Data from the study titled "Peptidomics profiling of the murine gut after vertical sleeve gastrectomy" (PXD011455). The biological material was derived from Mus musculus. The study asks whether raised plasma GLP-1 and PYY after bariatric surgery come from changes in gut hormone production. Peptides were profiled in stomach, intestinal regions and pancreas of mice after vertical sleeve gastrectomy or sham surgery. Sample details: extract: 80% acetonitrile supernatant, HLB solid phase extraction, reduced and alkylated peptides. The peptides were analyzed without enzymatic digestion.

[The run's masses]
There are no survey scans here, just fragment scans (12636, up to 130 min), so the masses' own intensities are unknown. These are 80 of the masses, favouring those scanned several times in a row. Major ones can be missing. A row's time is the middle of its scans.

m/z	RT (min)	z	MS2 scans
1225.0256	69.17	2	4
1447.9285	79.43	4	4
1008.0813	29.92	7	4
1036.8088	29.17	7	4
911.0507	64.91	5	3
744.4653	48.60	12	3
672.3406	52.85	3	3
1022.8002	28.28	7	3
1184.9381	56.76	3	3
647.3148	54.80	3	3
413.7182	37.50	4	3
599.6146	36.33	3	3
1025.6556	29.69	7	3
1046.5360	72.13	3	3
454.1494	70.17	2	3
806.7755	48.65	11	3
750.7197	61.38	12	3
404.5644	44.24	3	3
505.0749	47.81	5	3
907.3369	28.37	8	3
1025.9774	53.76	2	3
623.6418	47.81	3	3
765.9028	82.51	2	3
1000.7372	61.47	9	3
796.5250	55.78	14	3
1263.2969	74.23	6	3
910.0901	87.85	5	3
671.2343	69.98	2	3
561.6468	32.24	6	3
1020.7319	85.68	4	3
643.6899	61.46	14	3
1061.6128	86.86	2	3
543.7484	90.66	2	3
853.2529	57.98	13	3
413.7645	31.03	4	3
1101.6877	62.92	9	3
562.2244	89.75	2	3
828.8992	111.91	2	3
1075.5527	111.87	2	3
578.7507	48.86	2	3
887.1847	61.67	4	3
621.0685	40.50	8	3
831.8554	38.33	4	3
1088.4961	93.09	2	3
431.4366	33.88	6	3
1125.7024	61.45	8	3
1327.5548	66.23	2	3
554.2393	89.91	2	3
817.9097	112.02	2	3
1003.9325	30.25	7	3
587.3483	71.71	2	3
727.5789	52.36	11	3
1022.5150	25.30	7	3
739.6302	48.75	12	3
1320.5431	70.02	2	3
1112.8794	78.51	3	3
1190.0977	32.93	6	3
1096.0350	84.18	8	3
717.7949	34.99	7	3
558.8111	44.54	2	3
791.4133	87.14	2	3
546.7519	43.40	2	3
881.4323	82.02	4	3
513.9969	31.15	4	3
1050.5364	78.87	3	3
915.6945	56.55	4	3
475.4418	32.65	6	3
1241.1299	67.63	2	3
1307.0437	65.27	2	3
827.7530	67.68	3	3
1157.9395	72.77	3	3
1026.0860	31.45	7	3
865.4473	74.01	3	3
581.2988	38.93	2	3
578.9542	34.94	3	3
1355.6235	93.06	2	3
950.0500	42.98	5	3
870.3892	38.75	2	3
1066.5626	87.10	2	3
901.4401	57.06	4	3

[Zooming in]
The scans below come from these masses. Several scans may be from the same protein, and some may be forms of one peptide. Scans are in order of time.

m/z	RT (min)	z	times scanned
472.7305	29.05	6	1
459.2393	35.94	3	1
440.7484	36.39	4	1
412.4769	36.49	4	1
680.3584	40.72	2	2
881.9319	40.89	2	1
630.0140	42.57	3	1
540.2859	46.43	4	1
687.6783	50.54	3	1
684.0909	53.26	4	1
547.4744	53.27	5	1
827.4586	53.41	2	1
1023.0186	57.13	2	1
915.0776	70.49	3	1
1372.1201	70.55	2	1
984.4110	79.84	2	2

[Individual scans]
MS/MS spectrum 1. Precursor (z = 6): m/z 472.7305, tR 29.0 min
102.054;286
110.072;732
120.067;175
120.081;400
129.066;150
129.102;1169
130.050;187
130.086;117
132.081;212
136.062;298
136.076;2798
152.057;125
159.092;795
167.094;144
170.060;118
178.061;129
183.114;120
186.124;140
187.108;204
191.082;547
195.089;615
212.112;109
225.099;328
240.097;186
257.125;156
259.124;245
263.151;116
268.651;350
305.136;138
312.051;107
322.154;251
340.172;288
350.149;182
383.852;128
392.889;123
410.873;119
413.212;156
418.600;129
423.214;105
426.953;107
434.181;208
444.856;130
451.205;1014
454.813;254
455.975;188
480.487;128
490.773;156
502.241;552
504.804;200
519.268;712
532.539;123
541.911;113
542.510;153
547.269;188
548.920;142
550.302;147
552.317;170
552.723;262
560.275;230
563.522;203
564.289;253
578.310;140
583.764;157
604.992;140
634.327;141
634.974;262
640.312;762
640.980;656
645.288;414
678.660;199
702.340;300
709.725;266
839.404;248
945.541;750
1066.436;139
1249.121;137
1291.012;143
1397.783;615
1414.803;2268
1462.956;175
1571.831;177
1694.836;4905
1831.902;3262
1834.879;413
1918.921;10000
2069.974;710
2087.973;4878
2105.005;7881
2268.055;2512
Candidate sequences:
- GHQQLYWSHPRKFGQGSRSC(+57.02)RVC(+57.02) (prob. 90%)
From: Small ribosomal subunit protein uS14 (Rps29, P62274)
Ion assignments:
110.072,imm(H)
120.081,imm(F)
136.076,imm(Y)
159.092,imm(W)
167.094,a2
195.089,b2
225.099,SH internal
257.125,QQ internal
305.136,b3-H2O
322.154,SHP internal
350.149,YW internal
434.181,b4-NH3
451.205,b4
547.269,b5-NH3
560.275,RSC(+57.02)R internal
564.289,b5
583.764,y10²⁺
640.312,y16³⁺
702.340,y17³⁺
839.404,y14-NH3²⁺
1694.836,y14
1831.902,y15
1918.921,y16
2087.973,y17-NH3
2105.005,y17
2268.055,y18

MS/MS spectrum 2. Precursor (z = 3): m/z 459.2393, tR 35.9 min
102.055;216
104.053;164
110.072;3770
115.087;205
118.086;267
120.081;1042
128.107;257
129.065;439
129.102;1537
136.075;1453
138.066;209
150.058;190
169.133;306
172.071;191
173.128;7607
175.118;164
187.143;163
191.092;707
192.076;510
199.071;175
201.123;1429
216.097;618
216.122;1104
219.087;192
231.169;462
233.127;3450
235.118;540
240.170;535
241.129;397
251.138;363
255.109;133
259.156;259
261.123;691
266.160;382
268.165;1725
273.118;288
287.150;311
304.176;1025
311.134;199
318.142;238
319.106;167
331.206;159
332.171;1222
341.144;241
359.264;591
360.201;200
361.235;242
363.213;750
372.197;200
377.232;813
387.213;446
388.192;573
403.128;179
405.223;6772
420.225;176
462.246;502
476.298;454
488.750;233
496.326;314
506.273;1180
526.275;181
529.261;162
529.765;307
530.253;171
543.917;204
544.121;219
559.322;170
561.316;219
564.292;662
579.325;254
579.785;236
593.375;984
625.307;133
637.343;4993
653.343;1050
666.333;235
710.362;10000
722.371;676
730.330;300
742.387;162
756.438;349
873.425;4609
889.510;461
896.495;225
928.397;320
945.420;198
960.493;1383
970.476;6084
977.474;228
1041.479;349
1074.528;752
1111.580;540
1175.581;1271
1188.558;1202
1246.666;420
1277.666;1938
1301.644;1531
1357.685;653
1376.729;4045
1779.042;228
Candidate sequences:
- SLTNGM(+15.99)YPHKLV (prob. 99%)
From: Large ribosomal subunit protein eL6 (Rpl6, P47911)
Ion assignments:
104.053,imm(M)
110.072,imm(H)
118.086,y1
136.075,imm(Y)
173.128,a2
201.123,b2
231.169,y2
255.109,TNG-H2O internal
273.118,TNG internal
319.106,NGM(+15.99) internal
359.264,y3
363.213,PHK internal
476.298,PHKL internal
496.326,y4
526.275,YPHK internal
529.261,y9-NH3²⁺
579.785,y10-NH3²⁺
593.375,y5
756.438,y6
896.495,y8-CH4SO
960.493,y8
1074.528,y9
1111.580,y10-CH4SO
1175.581,y10

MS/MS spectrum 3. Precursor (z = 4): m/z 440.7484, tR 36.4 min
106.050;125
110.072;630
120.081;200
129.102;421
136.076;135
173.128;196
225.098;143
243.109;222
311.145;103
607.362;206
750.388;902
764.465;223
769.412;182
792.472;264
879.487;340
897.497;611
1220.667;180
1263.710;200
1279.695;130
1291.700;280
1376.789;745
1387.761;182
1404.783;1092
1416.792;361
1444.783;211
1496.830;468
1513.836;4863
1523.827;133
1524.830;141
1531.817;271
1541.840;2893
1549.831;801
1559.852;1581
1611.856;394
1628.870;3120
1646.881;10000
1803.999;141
Candidate sequences:
- IPNRGPLDKWRALHS (prob. 98%)
From: Large ribosomal subunit protein uL16 (Rpl10, Q6ZWV3)
Ion assignments:
106.050,y1
110.072,imm(H)
225.098,y2-H2O
243.109,y2
769.412,y6
879.487,y7-H2O
897.497,y7
1279.695,y11
1376.789,a12
1387.761,b12-NH3
1404.783,b12
1531.817,y13-H2O
1549.831,y13
1628.870,y14-H2O
1646.881,y14

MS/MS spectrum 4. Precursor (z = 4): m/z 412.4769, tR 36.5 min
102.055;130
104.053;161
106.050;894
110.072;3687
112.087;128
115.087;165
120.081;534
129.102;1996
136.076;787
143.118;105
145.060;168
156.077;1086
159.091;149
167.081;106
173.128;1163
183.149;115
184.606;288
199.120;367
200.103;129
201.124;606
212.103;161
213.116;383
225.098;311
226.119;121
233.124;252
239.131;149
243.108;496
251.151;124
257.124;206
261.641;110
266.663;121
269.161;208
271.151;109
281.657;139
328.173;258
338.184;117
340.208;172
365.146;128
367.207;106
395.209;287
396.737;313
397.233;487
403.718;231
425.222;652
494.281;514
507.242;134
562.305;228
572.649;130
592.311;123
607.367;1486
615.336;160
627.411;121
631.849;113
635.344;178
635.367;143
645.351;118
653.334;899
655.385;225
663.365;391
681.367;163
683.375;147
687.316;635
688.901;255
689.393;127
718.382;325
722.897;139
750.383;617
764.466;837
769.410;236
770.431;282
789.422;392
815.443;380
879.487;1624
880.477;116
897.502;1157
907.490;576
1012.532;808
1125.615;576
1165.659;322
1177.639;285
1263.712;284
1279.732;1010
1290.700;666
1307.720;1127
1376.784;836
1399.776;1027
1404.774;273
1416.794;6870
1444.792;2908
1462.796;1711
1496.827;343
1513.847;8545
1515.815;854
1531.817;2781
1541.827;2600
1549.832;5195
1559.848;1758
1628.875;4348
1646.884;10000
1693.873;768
Against scan 3, this peptide measures about 113.09 Da lighter. The peaks in common include that scan's y1, y2, y6, y7 and y13.
Candidate sequences:
- PNRGPLDKWRALHS (prob. 99%)
From: Large ribosomal subunit protein uL16 (Rpl10, Q6ZWV3)
Ion assignments:
106.050,y1
110.072,imm(H)
112.087,imm(R-NH3)
159.091,imm(W)
184.606,b3²⁺
212.103,b2
213.116,b4²⁺
225.098,y2-H2O
243.108,y2
261.641,b5²⁺
328.173,NRG internal
338.184,y8³⁺
340.208,a3
397.233,a4
425.222,b4
607.367,a6
635.367,b6
750.383,b7
769.410,y6
879.487,y7-H2O
880.477,y7-NH3
897.502,y7
1012.532,y8
1125.615,y9
1376.784,a12
1404.774,b12
1513.847,a13
1531.817,y13-H2O
1541.827,b13
1549.832,y13
1646.884,p

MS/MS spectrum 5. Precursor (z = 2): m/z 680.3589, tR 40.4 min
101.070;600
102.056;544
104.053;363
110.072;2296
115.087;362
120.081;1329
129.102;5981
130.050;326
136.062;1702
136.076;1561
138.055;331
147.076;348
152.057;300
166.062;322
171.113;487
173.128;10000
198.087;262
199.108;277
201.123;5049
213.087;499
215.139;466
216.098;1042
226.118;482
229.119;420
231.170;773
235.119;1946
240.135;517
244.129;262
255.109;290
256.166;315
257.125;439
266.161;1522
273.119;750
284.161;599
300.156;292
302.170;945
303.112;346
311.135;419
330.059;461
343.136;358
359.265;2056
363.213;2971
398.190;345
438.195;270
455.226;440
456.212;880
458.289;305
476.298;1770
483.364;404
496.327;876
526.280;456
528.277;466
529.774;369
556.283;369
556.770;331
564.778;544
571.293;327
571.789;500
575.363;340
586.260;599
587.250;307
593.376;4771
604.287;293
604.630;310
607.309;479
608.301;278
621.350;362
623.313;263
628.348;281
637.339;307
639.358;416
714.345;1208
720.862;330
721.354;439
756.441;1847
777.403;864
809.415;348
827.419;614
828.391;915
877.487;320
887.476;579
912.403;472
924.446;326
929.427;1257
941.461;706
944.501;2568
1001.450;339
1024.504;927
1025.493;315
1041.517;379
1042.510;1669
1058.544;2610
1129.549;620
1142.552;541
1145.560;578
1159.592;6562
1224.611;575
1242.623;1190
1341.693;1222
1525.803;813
Against scan 2, the neutral mass is about 15.99 Da lighter. Recurring here: that scan's b2, y2, y3, y4, y5 and y6. Moved by the same mass: that scan's y8 to 944.501, y9 to 1058.544, y10 to 1159.592.
Candidate sequences:
- SLTNGMYPHKLV (prob. 99%)
From: Large ribosomal subunit protein eL6 (Rpl6, P47911)
Ion assignments:
104.053,imm(M)
110.072,imm(H)
136.076,imm(Y)
173.128,a2
198.087,TN-H2O internal
201.123,b2
215.139,LT internal
216.098,TN internal
231.170,y2
235.119,PH internal
255.109,TNG-H2O internal
266.161,HK internal
273.119,TNG internal
284.161,b3-H2O
302.170,b3
303.112,NGM internal
359.265,y3
363.213,PHK internal
455.226,b5-H2O
456.212,b5-NH3
476.298,PHKL internal
496.327,y4
526.280,YPHK internal
529.774,y9²⁺
571.293,y10-H2O²⁺
571.789,y10-NH3²⁺
586.260,b6-H2O
587.250,b6-NH3
593.376,y5
756.441,y6
887.476,y7
944.501,y8
1001.450,b9
1041.517,y9-NH3
1058.544,y9
1129.549,b10
1159.592,y10
1224.611,b11-H2O
1242.623,b11

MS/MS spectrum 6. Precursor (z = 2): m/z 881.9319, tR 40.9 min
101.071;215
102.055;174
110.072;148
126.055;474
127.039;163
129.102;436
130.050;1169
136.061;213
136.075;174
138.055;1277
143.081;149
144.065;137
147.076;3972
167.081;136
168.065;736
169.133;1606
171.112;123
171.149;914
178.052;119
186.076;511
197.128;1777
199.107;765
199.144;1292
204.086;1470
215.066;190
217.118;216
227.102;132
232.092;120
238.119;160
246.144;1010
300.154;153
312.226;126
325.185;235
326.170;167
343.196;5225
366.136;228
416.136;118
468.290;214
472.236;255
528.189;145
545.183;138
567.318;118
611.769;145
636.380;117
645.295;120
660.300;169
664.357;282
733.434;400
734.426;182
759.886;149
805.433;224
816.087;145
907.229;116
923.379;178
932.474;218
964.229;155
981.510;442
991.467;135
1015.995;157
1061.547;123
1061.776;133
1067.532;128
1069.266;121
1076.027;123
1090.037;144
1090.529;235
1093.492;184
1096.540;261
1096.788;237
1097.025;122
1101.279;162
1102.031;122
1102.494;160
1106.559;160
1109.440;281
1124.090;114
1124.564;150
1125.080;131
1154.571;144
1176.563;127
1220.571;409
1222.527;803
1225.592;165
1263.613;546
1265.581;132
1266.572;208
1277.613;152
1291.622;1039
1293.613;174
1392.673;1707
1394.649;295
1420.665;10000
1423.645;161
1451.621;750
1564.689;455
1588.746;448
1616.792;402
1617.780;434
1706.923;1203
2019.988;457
Candidate sequences:
- VVLGEYDRSSNAEPVQ (prob. 99%)
From: Chymopasin (Ctrl, Q9ER05)
Ion assignments:
101.071,imm(Q)
102.055,imm(E)
130.050,y1-NH3
136.075,imm(Y)
147.076,y1
169.133,PV-CO internal
171.112,LG internal
171.149,a2
197.128,PV internal
199.107,EP-CO internal
199.144,b2
227.102,EP internal
246.144,y2
300.154,LGE internal
312.226,b3
325.185,y3-H2O
326.170,y3-NH3
343.196,y3
472.236,y4
932.474,b8
1102.494,y10
1106.559,b10
1220.571,b11
1265.581,y11
1291.622,b12
1392.673,a13
1420.665,b13
1451.621,y13
1616.792,b15

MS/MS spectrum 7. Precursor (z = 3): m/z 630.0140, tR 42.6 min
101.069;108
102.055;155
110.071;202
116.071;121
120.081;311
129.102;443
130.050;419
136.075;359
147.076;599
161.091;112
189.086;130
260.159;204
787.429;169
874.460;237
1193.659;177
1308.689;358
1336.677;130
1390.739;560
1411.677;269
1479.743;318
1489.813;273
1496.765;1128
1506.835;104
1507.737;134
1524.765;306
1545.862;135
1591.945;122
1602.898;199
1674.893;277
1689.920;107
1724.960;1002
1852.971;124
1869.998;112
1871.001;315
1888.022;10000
Candidate sequences:
- GREFGNLARIRHVISY (prob. 60%)
From: Cytochrome b-c1 complex subunit 8 (Uqcrq, Q9CQ69), if the peptide is right
Ion assignments:
102.055,imm(E)
110.071,imm(H)
120.081,imm(F)
136.075,imm(Y)
1390.739,b12-NH3
1489.813,b13-NH3
1506.835,b13
1545.862,y13
1602.898,b14-NH3
1674.893,y14
1689.920,b15-NH3
1888.022,p

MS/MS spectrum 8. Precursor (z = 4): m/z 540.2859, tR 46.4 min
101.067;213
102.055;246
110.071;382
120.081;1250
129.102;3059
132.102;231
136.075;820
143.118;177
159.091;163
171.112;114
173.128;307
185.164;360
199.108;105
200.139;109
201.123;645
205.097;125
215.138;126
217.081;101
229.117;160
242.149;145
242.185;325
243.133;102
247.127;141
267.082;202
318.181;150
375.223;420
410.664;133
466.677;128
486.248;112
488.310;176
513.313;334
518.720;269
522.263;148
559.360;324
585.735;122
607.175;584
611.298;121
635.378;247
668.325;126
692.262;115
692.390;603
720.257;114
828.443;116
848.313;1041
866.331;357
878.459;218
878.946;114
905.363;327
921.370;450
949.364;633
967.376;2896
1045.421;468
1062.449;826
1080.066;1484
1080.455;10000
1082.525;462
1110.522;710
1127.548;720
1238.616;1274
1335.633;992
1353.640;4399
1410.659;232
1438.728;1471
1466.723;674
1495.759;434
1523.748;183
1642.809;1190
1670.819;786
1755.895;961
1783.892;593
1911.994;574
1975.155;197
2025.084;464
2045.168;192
Candidate sequences:
- RQC(+57.02)FRQYAKDIGFIKLD (prob. 99%)
From: Small ribosomal subunit protein uS14 (Rps29, P62274)
Ion assignments:
120.081,imm(F)
136.075,imm(Y)
229.117,y2-H2O
247.127,y2
318.181,IGF internal
375.223,y3
488.310,y4
611.298,b9-NH3²⁺
635.378,y5
668.325,b10-H2O²⁺
692.390,y6
1082.525,a8
1110.522,b8
1238.616,b9
1335.633,b10-H2O
1353.640,b10
1438.728,a11
1466.723,b11
1495.759,a12
1523.748,b12
1670.819,b13
1755.895,a14
1783.892,b14
1911.994,b15
2025.084,b16

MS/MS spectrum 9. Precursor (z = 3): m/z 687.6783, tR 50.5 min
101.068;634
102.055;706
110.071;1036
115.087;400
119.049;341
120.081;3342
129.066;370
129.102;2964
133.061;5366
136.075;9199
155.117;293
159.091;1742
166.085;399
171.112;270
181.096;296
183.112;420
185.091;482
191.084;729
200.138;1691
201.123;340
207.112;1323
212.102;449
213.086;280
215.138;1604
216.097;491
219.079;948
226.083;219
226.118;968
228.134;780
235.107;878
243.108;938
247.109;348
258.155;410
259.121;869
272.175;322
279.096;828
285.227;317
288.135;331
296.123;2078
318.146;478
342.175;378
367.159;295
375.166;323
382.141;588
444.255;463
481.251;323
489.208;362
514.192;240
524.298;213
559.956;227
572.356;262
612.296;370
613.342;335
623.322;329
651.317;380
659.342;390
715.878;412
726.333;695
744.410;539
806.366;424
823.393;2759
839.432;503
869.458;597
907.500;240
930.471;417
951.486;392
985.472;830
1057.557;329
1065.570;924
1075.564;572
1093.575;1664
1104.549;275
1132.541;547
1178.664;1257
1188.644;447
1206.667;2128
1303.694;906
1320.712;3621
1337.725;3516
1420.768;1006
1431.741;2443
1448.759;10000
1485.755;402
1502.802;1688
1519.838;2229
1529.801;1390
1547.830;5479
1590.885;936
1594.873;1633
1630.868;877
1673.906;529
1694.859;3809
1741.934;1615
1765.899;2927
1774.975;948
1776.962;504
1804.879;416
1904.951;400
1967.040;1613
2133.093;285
Candidate sequences:
- TRVSKFSTWINQVM(+15.99)AYN (prob. 99%)
From: Chymopasin (Ctrl, Q9ER05)
Ion assignments:
120.081,imm(F)
133.061,y1
136.075,imm(Y)
159.091,imm(W)
191.084,M(+15.99)A-CO internal
200.138,IN-CO internal
207.112,FS-CO internal
219.079,M(+15.99)A internal
228.134,IN internal
235.107,FS internal
243.108,NQ internal
247.109,VM(+15.99) internal
258.155,b2
279.096,y2-NH3
288.135,TW internal
296.123,y2
318.146,VM(+15.99)A internal
342.175,NQV internal
367.159,y3
375.166,STW internal
382.141,M(+15.99)AY internal
444.255,b4
489.208,NQVM(+15.99) internal
514.192,y4
572.356,b5
715.878,b12-H2O²⁺
839.432,b14-NH3²⁺
907.500,b8
1075.564,b9-H2O
1093.575,b9
1178.664,a10
1188.644,b10-H2O
1206.667,b10
1320.712,b11
1420.768,a12
1431.741,b12-NH3
1448.759,b12
1519.838,a13
1529.801,b13-H2O
1547.830,b13
1630.868,b14-CH4SO
1694.859,b14
1765.899,b15

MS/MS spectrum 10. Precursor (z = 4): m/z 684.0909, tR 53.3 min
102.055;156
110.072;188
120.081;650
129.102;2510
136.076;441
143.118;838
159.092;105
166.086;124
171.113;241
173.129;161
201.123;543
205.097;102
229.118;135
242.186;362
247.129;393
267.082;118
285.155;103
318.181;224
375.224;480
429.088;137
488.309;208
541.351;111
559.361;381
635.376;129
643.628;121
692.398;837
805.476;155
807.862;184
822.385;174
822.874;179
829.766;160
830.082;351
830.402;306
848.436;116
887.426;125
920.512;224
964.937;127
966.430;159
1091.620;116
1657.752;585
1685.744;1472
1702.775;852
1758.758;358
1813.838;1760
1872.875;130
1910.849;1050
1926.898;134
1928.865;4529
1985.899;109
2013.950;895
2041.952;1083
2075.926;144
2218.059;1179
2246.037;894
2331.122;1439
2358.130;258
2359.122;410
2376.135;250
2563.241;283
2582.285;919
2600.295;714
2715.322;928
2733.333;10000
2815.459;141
Against scan 8, the neutral mass is about 575.22 Da heavier. The peaks in common include that scan's y2, y3, y4, y5 and y6. Moved by the same mass: that scan's b8 to 1685.744 (b13 here), b9 to 1813.838 (b14 here), b10 to 1928.865 (b15 here), b11 to 2041.952 (b16 here), b13 to 2246.037 (b18 here).
Candidate sequences:
- GLNMC(+57.02)RQC(+57.02)FRQYAKDIGFIKLD (prob. 99%)
From: Small ribosomal subunit protein uS14 (Rps29, P62274)
Ion assignments:
120.081,imm(F)
136.076,imm(Y)
143.118,a2
171.113,b2
205.097,GF internal
229.118,y2-H2O
242.186,IK internal
247.129,y2
285.155,b3
318.181,IGF internal
375.224,y3
488.309,y4
635.376,y5
643.628,b15³⁺
692.398,y6
805.476,y7
807.862,b12²⁺
920.512,y8
964.937,b15²⁺
1657.752,a13
1685.744,b13
1813.838,b14
1910.849,b15-H2O
1928.865,b15
2013.950,a16
2041.952,b16
2218.059,a18
2246.037,b18
2331.122,a19
2359.122,b19
2563.241,y20
2582.285,b21-H2O
2600.295,b21
2733.333,p

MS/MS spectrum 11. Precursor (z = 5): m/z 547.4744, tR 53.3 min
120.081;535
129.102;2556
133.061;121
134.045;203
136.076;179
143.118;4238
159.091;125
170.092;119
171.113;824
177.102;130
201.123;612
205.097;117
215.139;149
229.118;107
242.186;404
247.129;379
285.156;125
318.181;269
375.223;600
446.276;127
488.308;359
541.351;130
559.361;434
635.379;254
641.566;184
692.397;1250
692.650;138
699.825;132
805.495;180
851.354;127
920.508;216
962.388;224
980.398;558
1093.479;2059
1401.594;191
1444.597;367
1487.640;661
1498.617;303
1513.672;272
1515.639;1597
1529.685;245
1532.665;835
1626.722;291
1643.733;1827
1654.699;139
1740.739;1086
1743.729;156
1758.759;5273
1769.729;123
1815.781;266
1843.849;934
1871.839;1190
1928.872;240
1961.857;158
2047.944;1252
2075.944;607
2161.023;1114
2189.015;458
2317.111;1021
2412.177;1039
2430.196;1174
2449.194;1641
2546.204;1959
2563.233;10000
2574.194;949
The same neutral mass as scan 10, at another charge and at about the same time. Recurring here: scan 10's b15, y2, y3, y4, y5, y6, y8 and y20.
Candidate sequences:
- GLNMC(+57.02)RQC(+57.02)FRQYAKDIGFIKLD (prob. 90%)
From: Small ribosomal subunit protein uS14 (Rps29, P62274)
Ion assignments:
120.081,imm(F)
134.045,y1
136.076,imm(Y)
143.118,a2
171.113,b2
177.102,GF-CO internal
205.097,GF internal
229.118,y2-H2O
242.186,IK internal
247.129,y2
285.156,b3
318.181,IGF internal
375.223,y3
446.276,GFIK internal
488.308,y4
635.379,y5
692.397,y6
920.508,y8
1928.872,b15
2449.194,y19
2546.204,y20-NH3
2563.233,y20

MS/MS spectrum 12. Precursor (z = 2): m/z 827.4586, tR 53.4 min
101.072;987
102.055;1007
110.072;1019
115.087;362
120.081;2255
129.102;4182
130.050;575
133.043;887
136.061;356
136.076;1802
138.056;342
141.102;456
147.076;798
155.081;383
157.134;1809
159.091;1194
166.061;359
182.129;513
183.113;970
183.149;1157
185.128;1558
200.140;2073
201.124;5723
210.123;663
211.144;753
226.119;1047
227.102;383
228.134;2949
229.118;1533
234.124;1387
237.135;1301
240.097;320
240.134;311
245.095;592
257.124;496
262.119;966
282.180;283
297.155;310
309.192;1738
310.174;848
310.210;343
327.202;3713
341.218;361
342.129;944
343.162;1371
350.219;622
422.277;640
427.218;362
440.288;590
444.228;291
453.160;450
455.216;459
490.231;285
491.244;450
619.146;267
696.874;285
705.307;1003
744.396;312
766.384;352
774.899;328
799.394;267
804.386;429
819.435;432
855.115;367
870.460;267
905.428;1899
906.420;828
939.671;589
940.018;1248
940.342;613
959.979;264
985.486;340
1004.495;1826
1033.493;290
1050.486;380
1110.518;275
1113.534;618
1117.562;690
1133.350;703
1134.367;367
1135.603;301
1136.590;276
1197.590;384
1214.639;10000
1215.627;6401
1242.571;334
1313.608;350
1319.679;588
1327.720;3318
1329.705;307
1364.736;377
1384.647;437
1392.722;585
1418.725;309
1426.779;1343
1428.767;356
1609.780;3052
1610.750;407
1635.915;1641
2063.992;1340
Candidate sequences:
- QVVLPLVTVNQC(+57.02)RQ (prob. 99%)
From: Chymopasin (Ctrl, Q9ER05)
Ion assignments:
101.072,a1
130.050,y1-NH3
133.043,imm(C(cam))
147.076,y1
200.140,a2
210.123,b2-H2O
228.134,b2
309.192,b3-H2O
310.174,b3-NH3
327.202,b3
422.277,b4-H2O
440.288,b4
705.307,y5
804.386,y6
905.428,y7
1004.495,y8
1117.562,y9
1197.590,y10-NH3
1214.639,y10
1327.720,y11
1426.779,y12

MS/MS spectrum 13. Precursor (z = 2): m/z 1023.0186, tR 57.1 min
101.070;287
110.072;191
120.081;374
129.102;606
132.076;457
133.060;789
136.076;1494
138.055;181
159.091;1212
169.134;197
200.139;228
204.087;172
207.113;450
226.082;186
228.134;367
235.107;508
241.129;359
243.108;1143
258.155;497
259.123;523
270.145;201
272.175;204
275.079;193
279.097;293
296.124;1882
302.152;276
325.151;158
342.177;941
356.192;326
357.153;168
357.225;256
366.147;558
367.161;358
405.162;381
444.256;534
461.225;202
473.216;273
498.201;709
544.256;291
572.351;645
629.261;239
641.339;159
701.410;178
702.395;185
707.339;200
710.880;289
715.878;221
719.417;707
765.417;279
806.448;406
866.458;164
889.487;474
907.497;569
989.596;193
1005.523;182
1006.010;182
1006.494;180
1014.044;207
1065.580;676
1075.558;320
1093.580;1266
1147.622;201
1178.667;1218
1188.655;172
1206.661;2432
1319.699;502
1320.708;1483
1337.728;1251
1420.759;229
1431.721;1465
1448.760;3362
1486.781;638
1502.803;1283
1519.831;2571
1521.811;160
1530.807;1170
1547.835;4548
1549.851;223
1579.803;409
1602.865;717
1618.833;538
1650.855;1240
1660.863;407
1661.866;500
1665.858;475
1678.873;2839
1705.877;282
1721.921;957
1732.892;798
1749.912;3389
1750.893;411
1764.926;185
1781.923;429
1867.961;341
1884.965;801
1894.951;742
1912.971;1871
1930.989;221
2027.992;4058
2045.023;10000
Against scan 9, the neutral mass is about 15.99 Da lighter. Shared peaks include that scan's b9, b10, b11, b12, b13, y1, y2 and y3. Shifted by that mass: scan 9's b14 to 1678.873, b15 to 1749.912, y4 to 498.201.
Candidate sequences:
- TRVSKFSTWINQVMAYN (prob. 99%)
From: Chymopasin (Ctrl, Q9ER05)
Ion assignments:
101.070,imm(Q)
120.081,imm(F)
133.060,y1
136.076,imm(Y)
159.091,imm(W)
200.139,IN-CO internal
207.113,FS-CO internal
228.134,IN internal
235.107,FS internal
241.129,b2-NH3
243.108,NQ internal
258.155,b2
279.097,y2-NH3
296.124,y2
302.152,VMA internal
342.177,NQV internal
356.192,INQ internal
357.225,b3
366.147,MAY internal
367.161,y3
444.256,b4
473.216,NQVM internal
498.201,y4
572.351,b5
701.410,b6-H2O
702.395,b6-NH3
715.878,b12-H2O²⁺
719.417,b6
765.417,b13-H2O²⁺
806.448,b7
866.458,b15-H2O²⁺
889.487,b8-H2O
907.497,b8
1065.580,a9
1075.558,b9-H2O
1093.580,b9
1178.667,a10
1188.655,b10-H2O
1206.661,b10
1320.708,b11
1420.759,a12
1431.721,b12-NH3
1448.760,b12
1519.831,a13
1530.807,b13-NH3
1547.835,b13
1660.863,b14-H2O
1661.866,b14-H2O M+1
1678.873,b14
1721.921,a15
1732.892,b15-NH3
1749.912,b15
1884.965,a16
1894.951,b16-H2O
1912.971,b16
2045.023,p

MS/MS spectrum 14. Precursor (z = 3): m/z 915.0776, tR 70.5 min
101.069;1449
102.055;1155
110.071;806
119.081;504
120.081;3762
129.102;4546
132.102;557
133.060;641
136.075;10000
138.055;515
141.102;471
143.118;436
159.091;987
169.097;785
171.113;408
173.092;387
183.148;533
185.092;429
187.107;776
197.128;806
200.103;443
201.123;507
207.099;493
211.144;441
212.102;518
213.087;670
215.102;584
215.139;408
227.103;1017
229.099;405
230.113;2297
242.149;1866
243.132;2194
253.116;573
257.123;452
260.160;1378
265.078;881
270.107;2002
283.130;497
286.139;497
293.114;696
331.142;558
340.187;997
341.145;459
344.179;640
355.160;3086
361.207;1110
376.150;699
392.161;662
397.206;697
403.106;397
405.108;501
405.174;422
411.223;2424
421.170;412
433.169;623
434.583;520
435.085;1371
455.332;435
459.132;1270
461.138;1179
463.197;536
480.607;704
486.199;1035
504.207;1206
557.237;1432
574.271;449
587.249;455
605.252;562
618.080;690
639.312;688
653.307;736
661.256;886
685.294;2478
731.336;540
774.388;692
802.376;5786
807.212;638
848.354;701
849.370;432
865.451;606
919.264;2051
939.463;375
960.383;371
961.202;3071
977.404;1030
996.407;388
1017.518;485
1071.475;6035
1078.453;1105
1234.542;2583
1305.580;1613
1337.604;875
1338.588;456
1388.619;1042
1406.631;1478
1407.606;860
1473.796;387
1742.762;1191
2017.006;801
Candidate sequences:
- APLEPMYPGDYATPEQMAQYETQL (prob. 99%)
From: Pancreatic polypeptide prohormone (Ppy, P10601)
Ion assignments:
101.069,imm(Q)
102.055,imm(E)
132.102,y1
136.075,imm(Y)
141.102,a2
169.097,b2
242.149,y2-H2O
243.132,y2-NH3
260.160,y2
270.107,PGD internal
331.142,QMA internal
340.187,PLE internal
344.179,y3-NH3
355.160,PEQ internal
361.207,y3
392.161,PMY internal
411.223,b4
421.170,QYE internal
433.169,YPGD internal
486.199,PEQM internal
504.207,PGDYA internal
557.237,PEQMA internal
605.252,PGDYAT internal
639.312,b6
653.307,y5
685.294,PEQMAQ internal
774.388,a7
802.376,b7
1071.475,b10
1234.542,b11
1305.580,b12
1337.604,y11
1388.619,b13-H2O
1406.631,b13
1742.762,b16-H2O

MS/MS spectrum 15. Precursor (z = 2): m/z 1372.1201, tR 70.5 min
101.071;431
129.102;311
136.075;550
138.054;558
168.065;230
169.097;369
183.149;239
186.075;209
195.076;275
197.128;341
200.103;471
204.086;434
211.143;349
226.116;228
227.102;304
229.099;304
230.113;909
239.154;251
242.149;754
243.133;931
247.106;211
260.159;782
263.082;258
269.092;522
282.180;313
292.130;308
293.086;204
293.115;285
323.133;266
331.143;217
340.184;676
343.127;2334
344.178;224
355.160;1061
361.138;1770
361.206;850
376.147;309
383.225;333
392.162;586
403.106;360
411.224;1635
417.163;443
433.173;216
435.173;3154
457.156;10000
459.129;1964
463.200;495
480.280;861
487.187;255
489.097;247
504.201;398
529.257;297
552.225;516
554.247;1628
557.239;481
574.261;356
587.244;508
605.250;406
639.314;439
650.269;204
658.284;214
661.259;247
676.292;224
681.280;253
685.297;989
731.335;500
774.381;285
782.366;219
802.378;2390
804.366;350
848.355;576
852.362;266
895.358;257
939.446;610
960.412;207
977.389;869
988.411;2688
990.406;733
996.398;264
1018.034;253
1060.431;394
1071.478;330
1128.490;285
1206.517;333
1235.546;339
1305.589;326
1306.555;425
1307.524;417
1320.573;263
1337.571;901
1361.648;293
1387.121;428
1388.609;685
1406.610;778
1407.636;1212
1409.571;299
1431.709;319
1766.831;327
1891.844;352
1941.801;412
Same neutral mass as scan 14, at another charge and at about the same time. Shared peaks include that scan's b4, b6, b7, b10, b12, b13, y2 and y3.
Candidate sequences:
- APLEPMYPGDYATPEQMAQYETQL (prob. 90%)
From: Pancreatic polypeptide prohormone (Ppy, P10601)
Ion assignments:
101.071,imm(Q)
136.075,imm(Y)
169.097,b2
242.149,y2-H2O
243.133,y2-NH3
260.159,y2
282.180,b3
344.178,y3-NH3
361.206,y3
383.225,a4
411.224,b4
639.314,b6
774.381,a7
802.378,b7
1071.478,b10
1305.589,b12
1320.573,y11-NH3
1388.609,b13-H2O
1406.610,b13
1891.844,b17

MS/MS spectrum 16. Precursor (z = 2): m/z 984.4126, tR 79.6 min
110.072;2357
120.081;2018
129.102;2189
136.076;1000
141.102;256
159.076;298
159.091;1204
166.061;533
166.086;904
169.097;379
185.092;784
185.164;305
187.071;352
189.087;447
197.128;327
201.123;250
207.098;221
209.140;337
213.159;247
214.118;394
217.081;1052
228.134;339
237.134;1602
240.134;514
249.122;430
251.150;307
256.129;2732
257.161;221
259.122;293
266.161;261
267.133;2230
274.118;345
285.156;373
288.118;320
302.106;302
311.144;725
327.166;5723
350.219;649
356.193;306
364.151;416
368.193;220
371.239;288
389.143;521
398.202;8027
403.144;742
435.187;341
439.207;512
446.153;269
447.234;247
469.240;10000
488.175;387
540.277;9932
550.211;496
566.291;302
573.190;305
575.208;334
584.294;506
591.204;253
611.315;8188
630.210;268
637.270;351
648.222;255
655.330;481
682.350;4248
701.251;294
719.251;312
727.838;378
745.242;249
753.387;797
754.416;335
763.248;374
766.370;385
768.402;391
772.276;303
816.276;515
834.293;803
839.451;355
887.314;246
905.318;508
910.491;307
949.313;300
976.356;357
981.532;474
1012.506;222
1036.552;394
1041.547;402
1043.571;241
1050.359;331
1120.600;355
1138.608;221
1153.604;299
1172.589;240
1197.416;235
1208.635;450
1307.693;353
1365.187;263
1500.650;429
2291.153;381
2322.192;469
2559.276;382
Candidate sequences:
- (+42.01)-AAAAAAAAAAGDSDSWDADTF (prob. 99%)
From: Eukaryotic translation initiation factor 3 subunit J-A (Eif3j1, Q3UGC7) (or a close relative)
Ion assignments:
120.081,imm(F)
159.076,DA-CO internal
159.091,imm(W)
166.086,y1
185.092,b2
187.071,DA internal
189.087,DT-CO internal
214.118,AAA internal
217.081,DT internal
228.134,a3
249.122,y2-H2O
256.129,b3
267.133,y2
274.118,SW internal
285.156,AAAA internal
288.118,ADT internal
327.166,b4
364.151,y3-H2O
389.143,DSW internal
398.202,b5
403.144,DADT internal
435.187,y4-H2O
469.240,b6
488.175,WDAD internal
540.277,b7
550.211,y5-H2O
611.315,b8
682.350,b9
753.387,b10

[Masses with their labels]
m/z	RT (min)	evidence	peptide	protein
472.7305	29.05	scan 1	GHQQLYWSHPRKFGQGSRSC(+57.02)RVC(+57.02)	Rps29
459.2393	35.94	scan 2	SLTNGM(+15.99)YPHKLV	Rpl6
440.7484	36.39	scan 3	IPNRGPLDKWRALHS	Rpl10
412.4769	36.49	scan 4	PNRGPLDKWRALHS	Rpl10
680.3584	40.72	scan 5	SLTNGMYPHKLV	Rpl6
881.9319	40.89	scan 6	VVLGEYDRSSNAEPVQ	Ctrl
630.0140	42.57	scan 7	GREFGNLARIRHVISY (uncertain)	Uqcrq, if the peptide is right
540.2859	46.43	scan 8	RQC(+57.02)FRQYAKDIGFIKLD	Rps29
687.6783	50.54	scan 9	TRVSKFSTWINQVM(+15.99)AYN	Ctrl
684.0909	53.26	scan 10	GLNMC(+57.02)RQC(+57.02)FRQYAKDIGFIKLD	Rps29
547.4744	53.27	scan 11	GLNMC(+57.02)RQC(+57.02)FRQYAKDIGFIKLD	Rps29
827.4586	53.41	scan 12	QVVLPLVTVNQC(+57.02)RQ	Ctrl
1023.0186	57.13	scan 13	TRVSKFSTWINQVMAYN	Ctrl
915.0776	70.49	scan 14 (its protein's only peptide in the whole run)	APLEPMYPGDYATPEQMAQYETQL	Ppy (rests on one peptide)
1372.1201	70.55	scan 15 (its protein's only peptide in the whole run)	APLEPMYPGDYATPEQMAQYETQL	Ppy (rests on one peptide)
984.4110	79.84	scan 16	(+42.01)-AAAAAAAAAAGDSDSWDADTF	Eif3j1 (or a close relative)

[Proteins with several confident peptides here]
- Scans 1, 8, 10 and 11: 3 peptides of Small ribosomal subunit protein uS14 (Rps29, P62274). These scans cover residues 2-24 and 35-56 of its 56 residues.
- Scans 3 and 4: 2 peptides of Large ribosomal subunit protein uL16 (Rpl10, Q6ZWV3). These scans cover residues 200-214 of its 214 residues.
- Scans 6, 9, 12 and 13: 3 peptides of Chymopasin (Ctrl, Q9ER05). These scans cover residues 85-100, 176-189 and 248-264 of its 264 residues.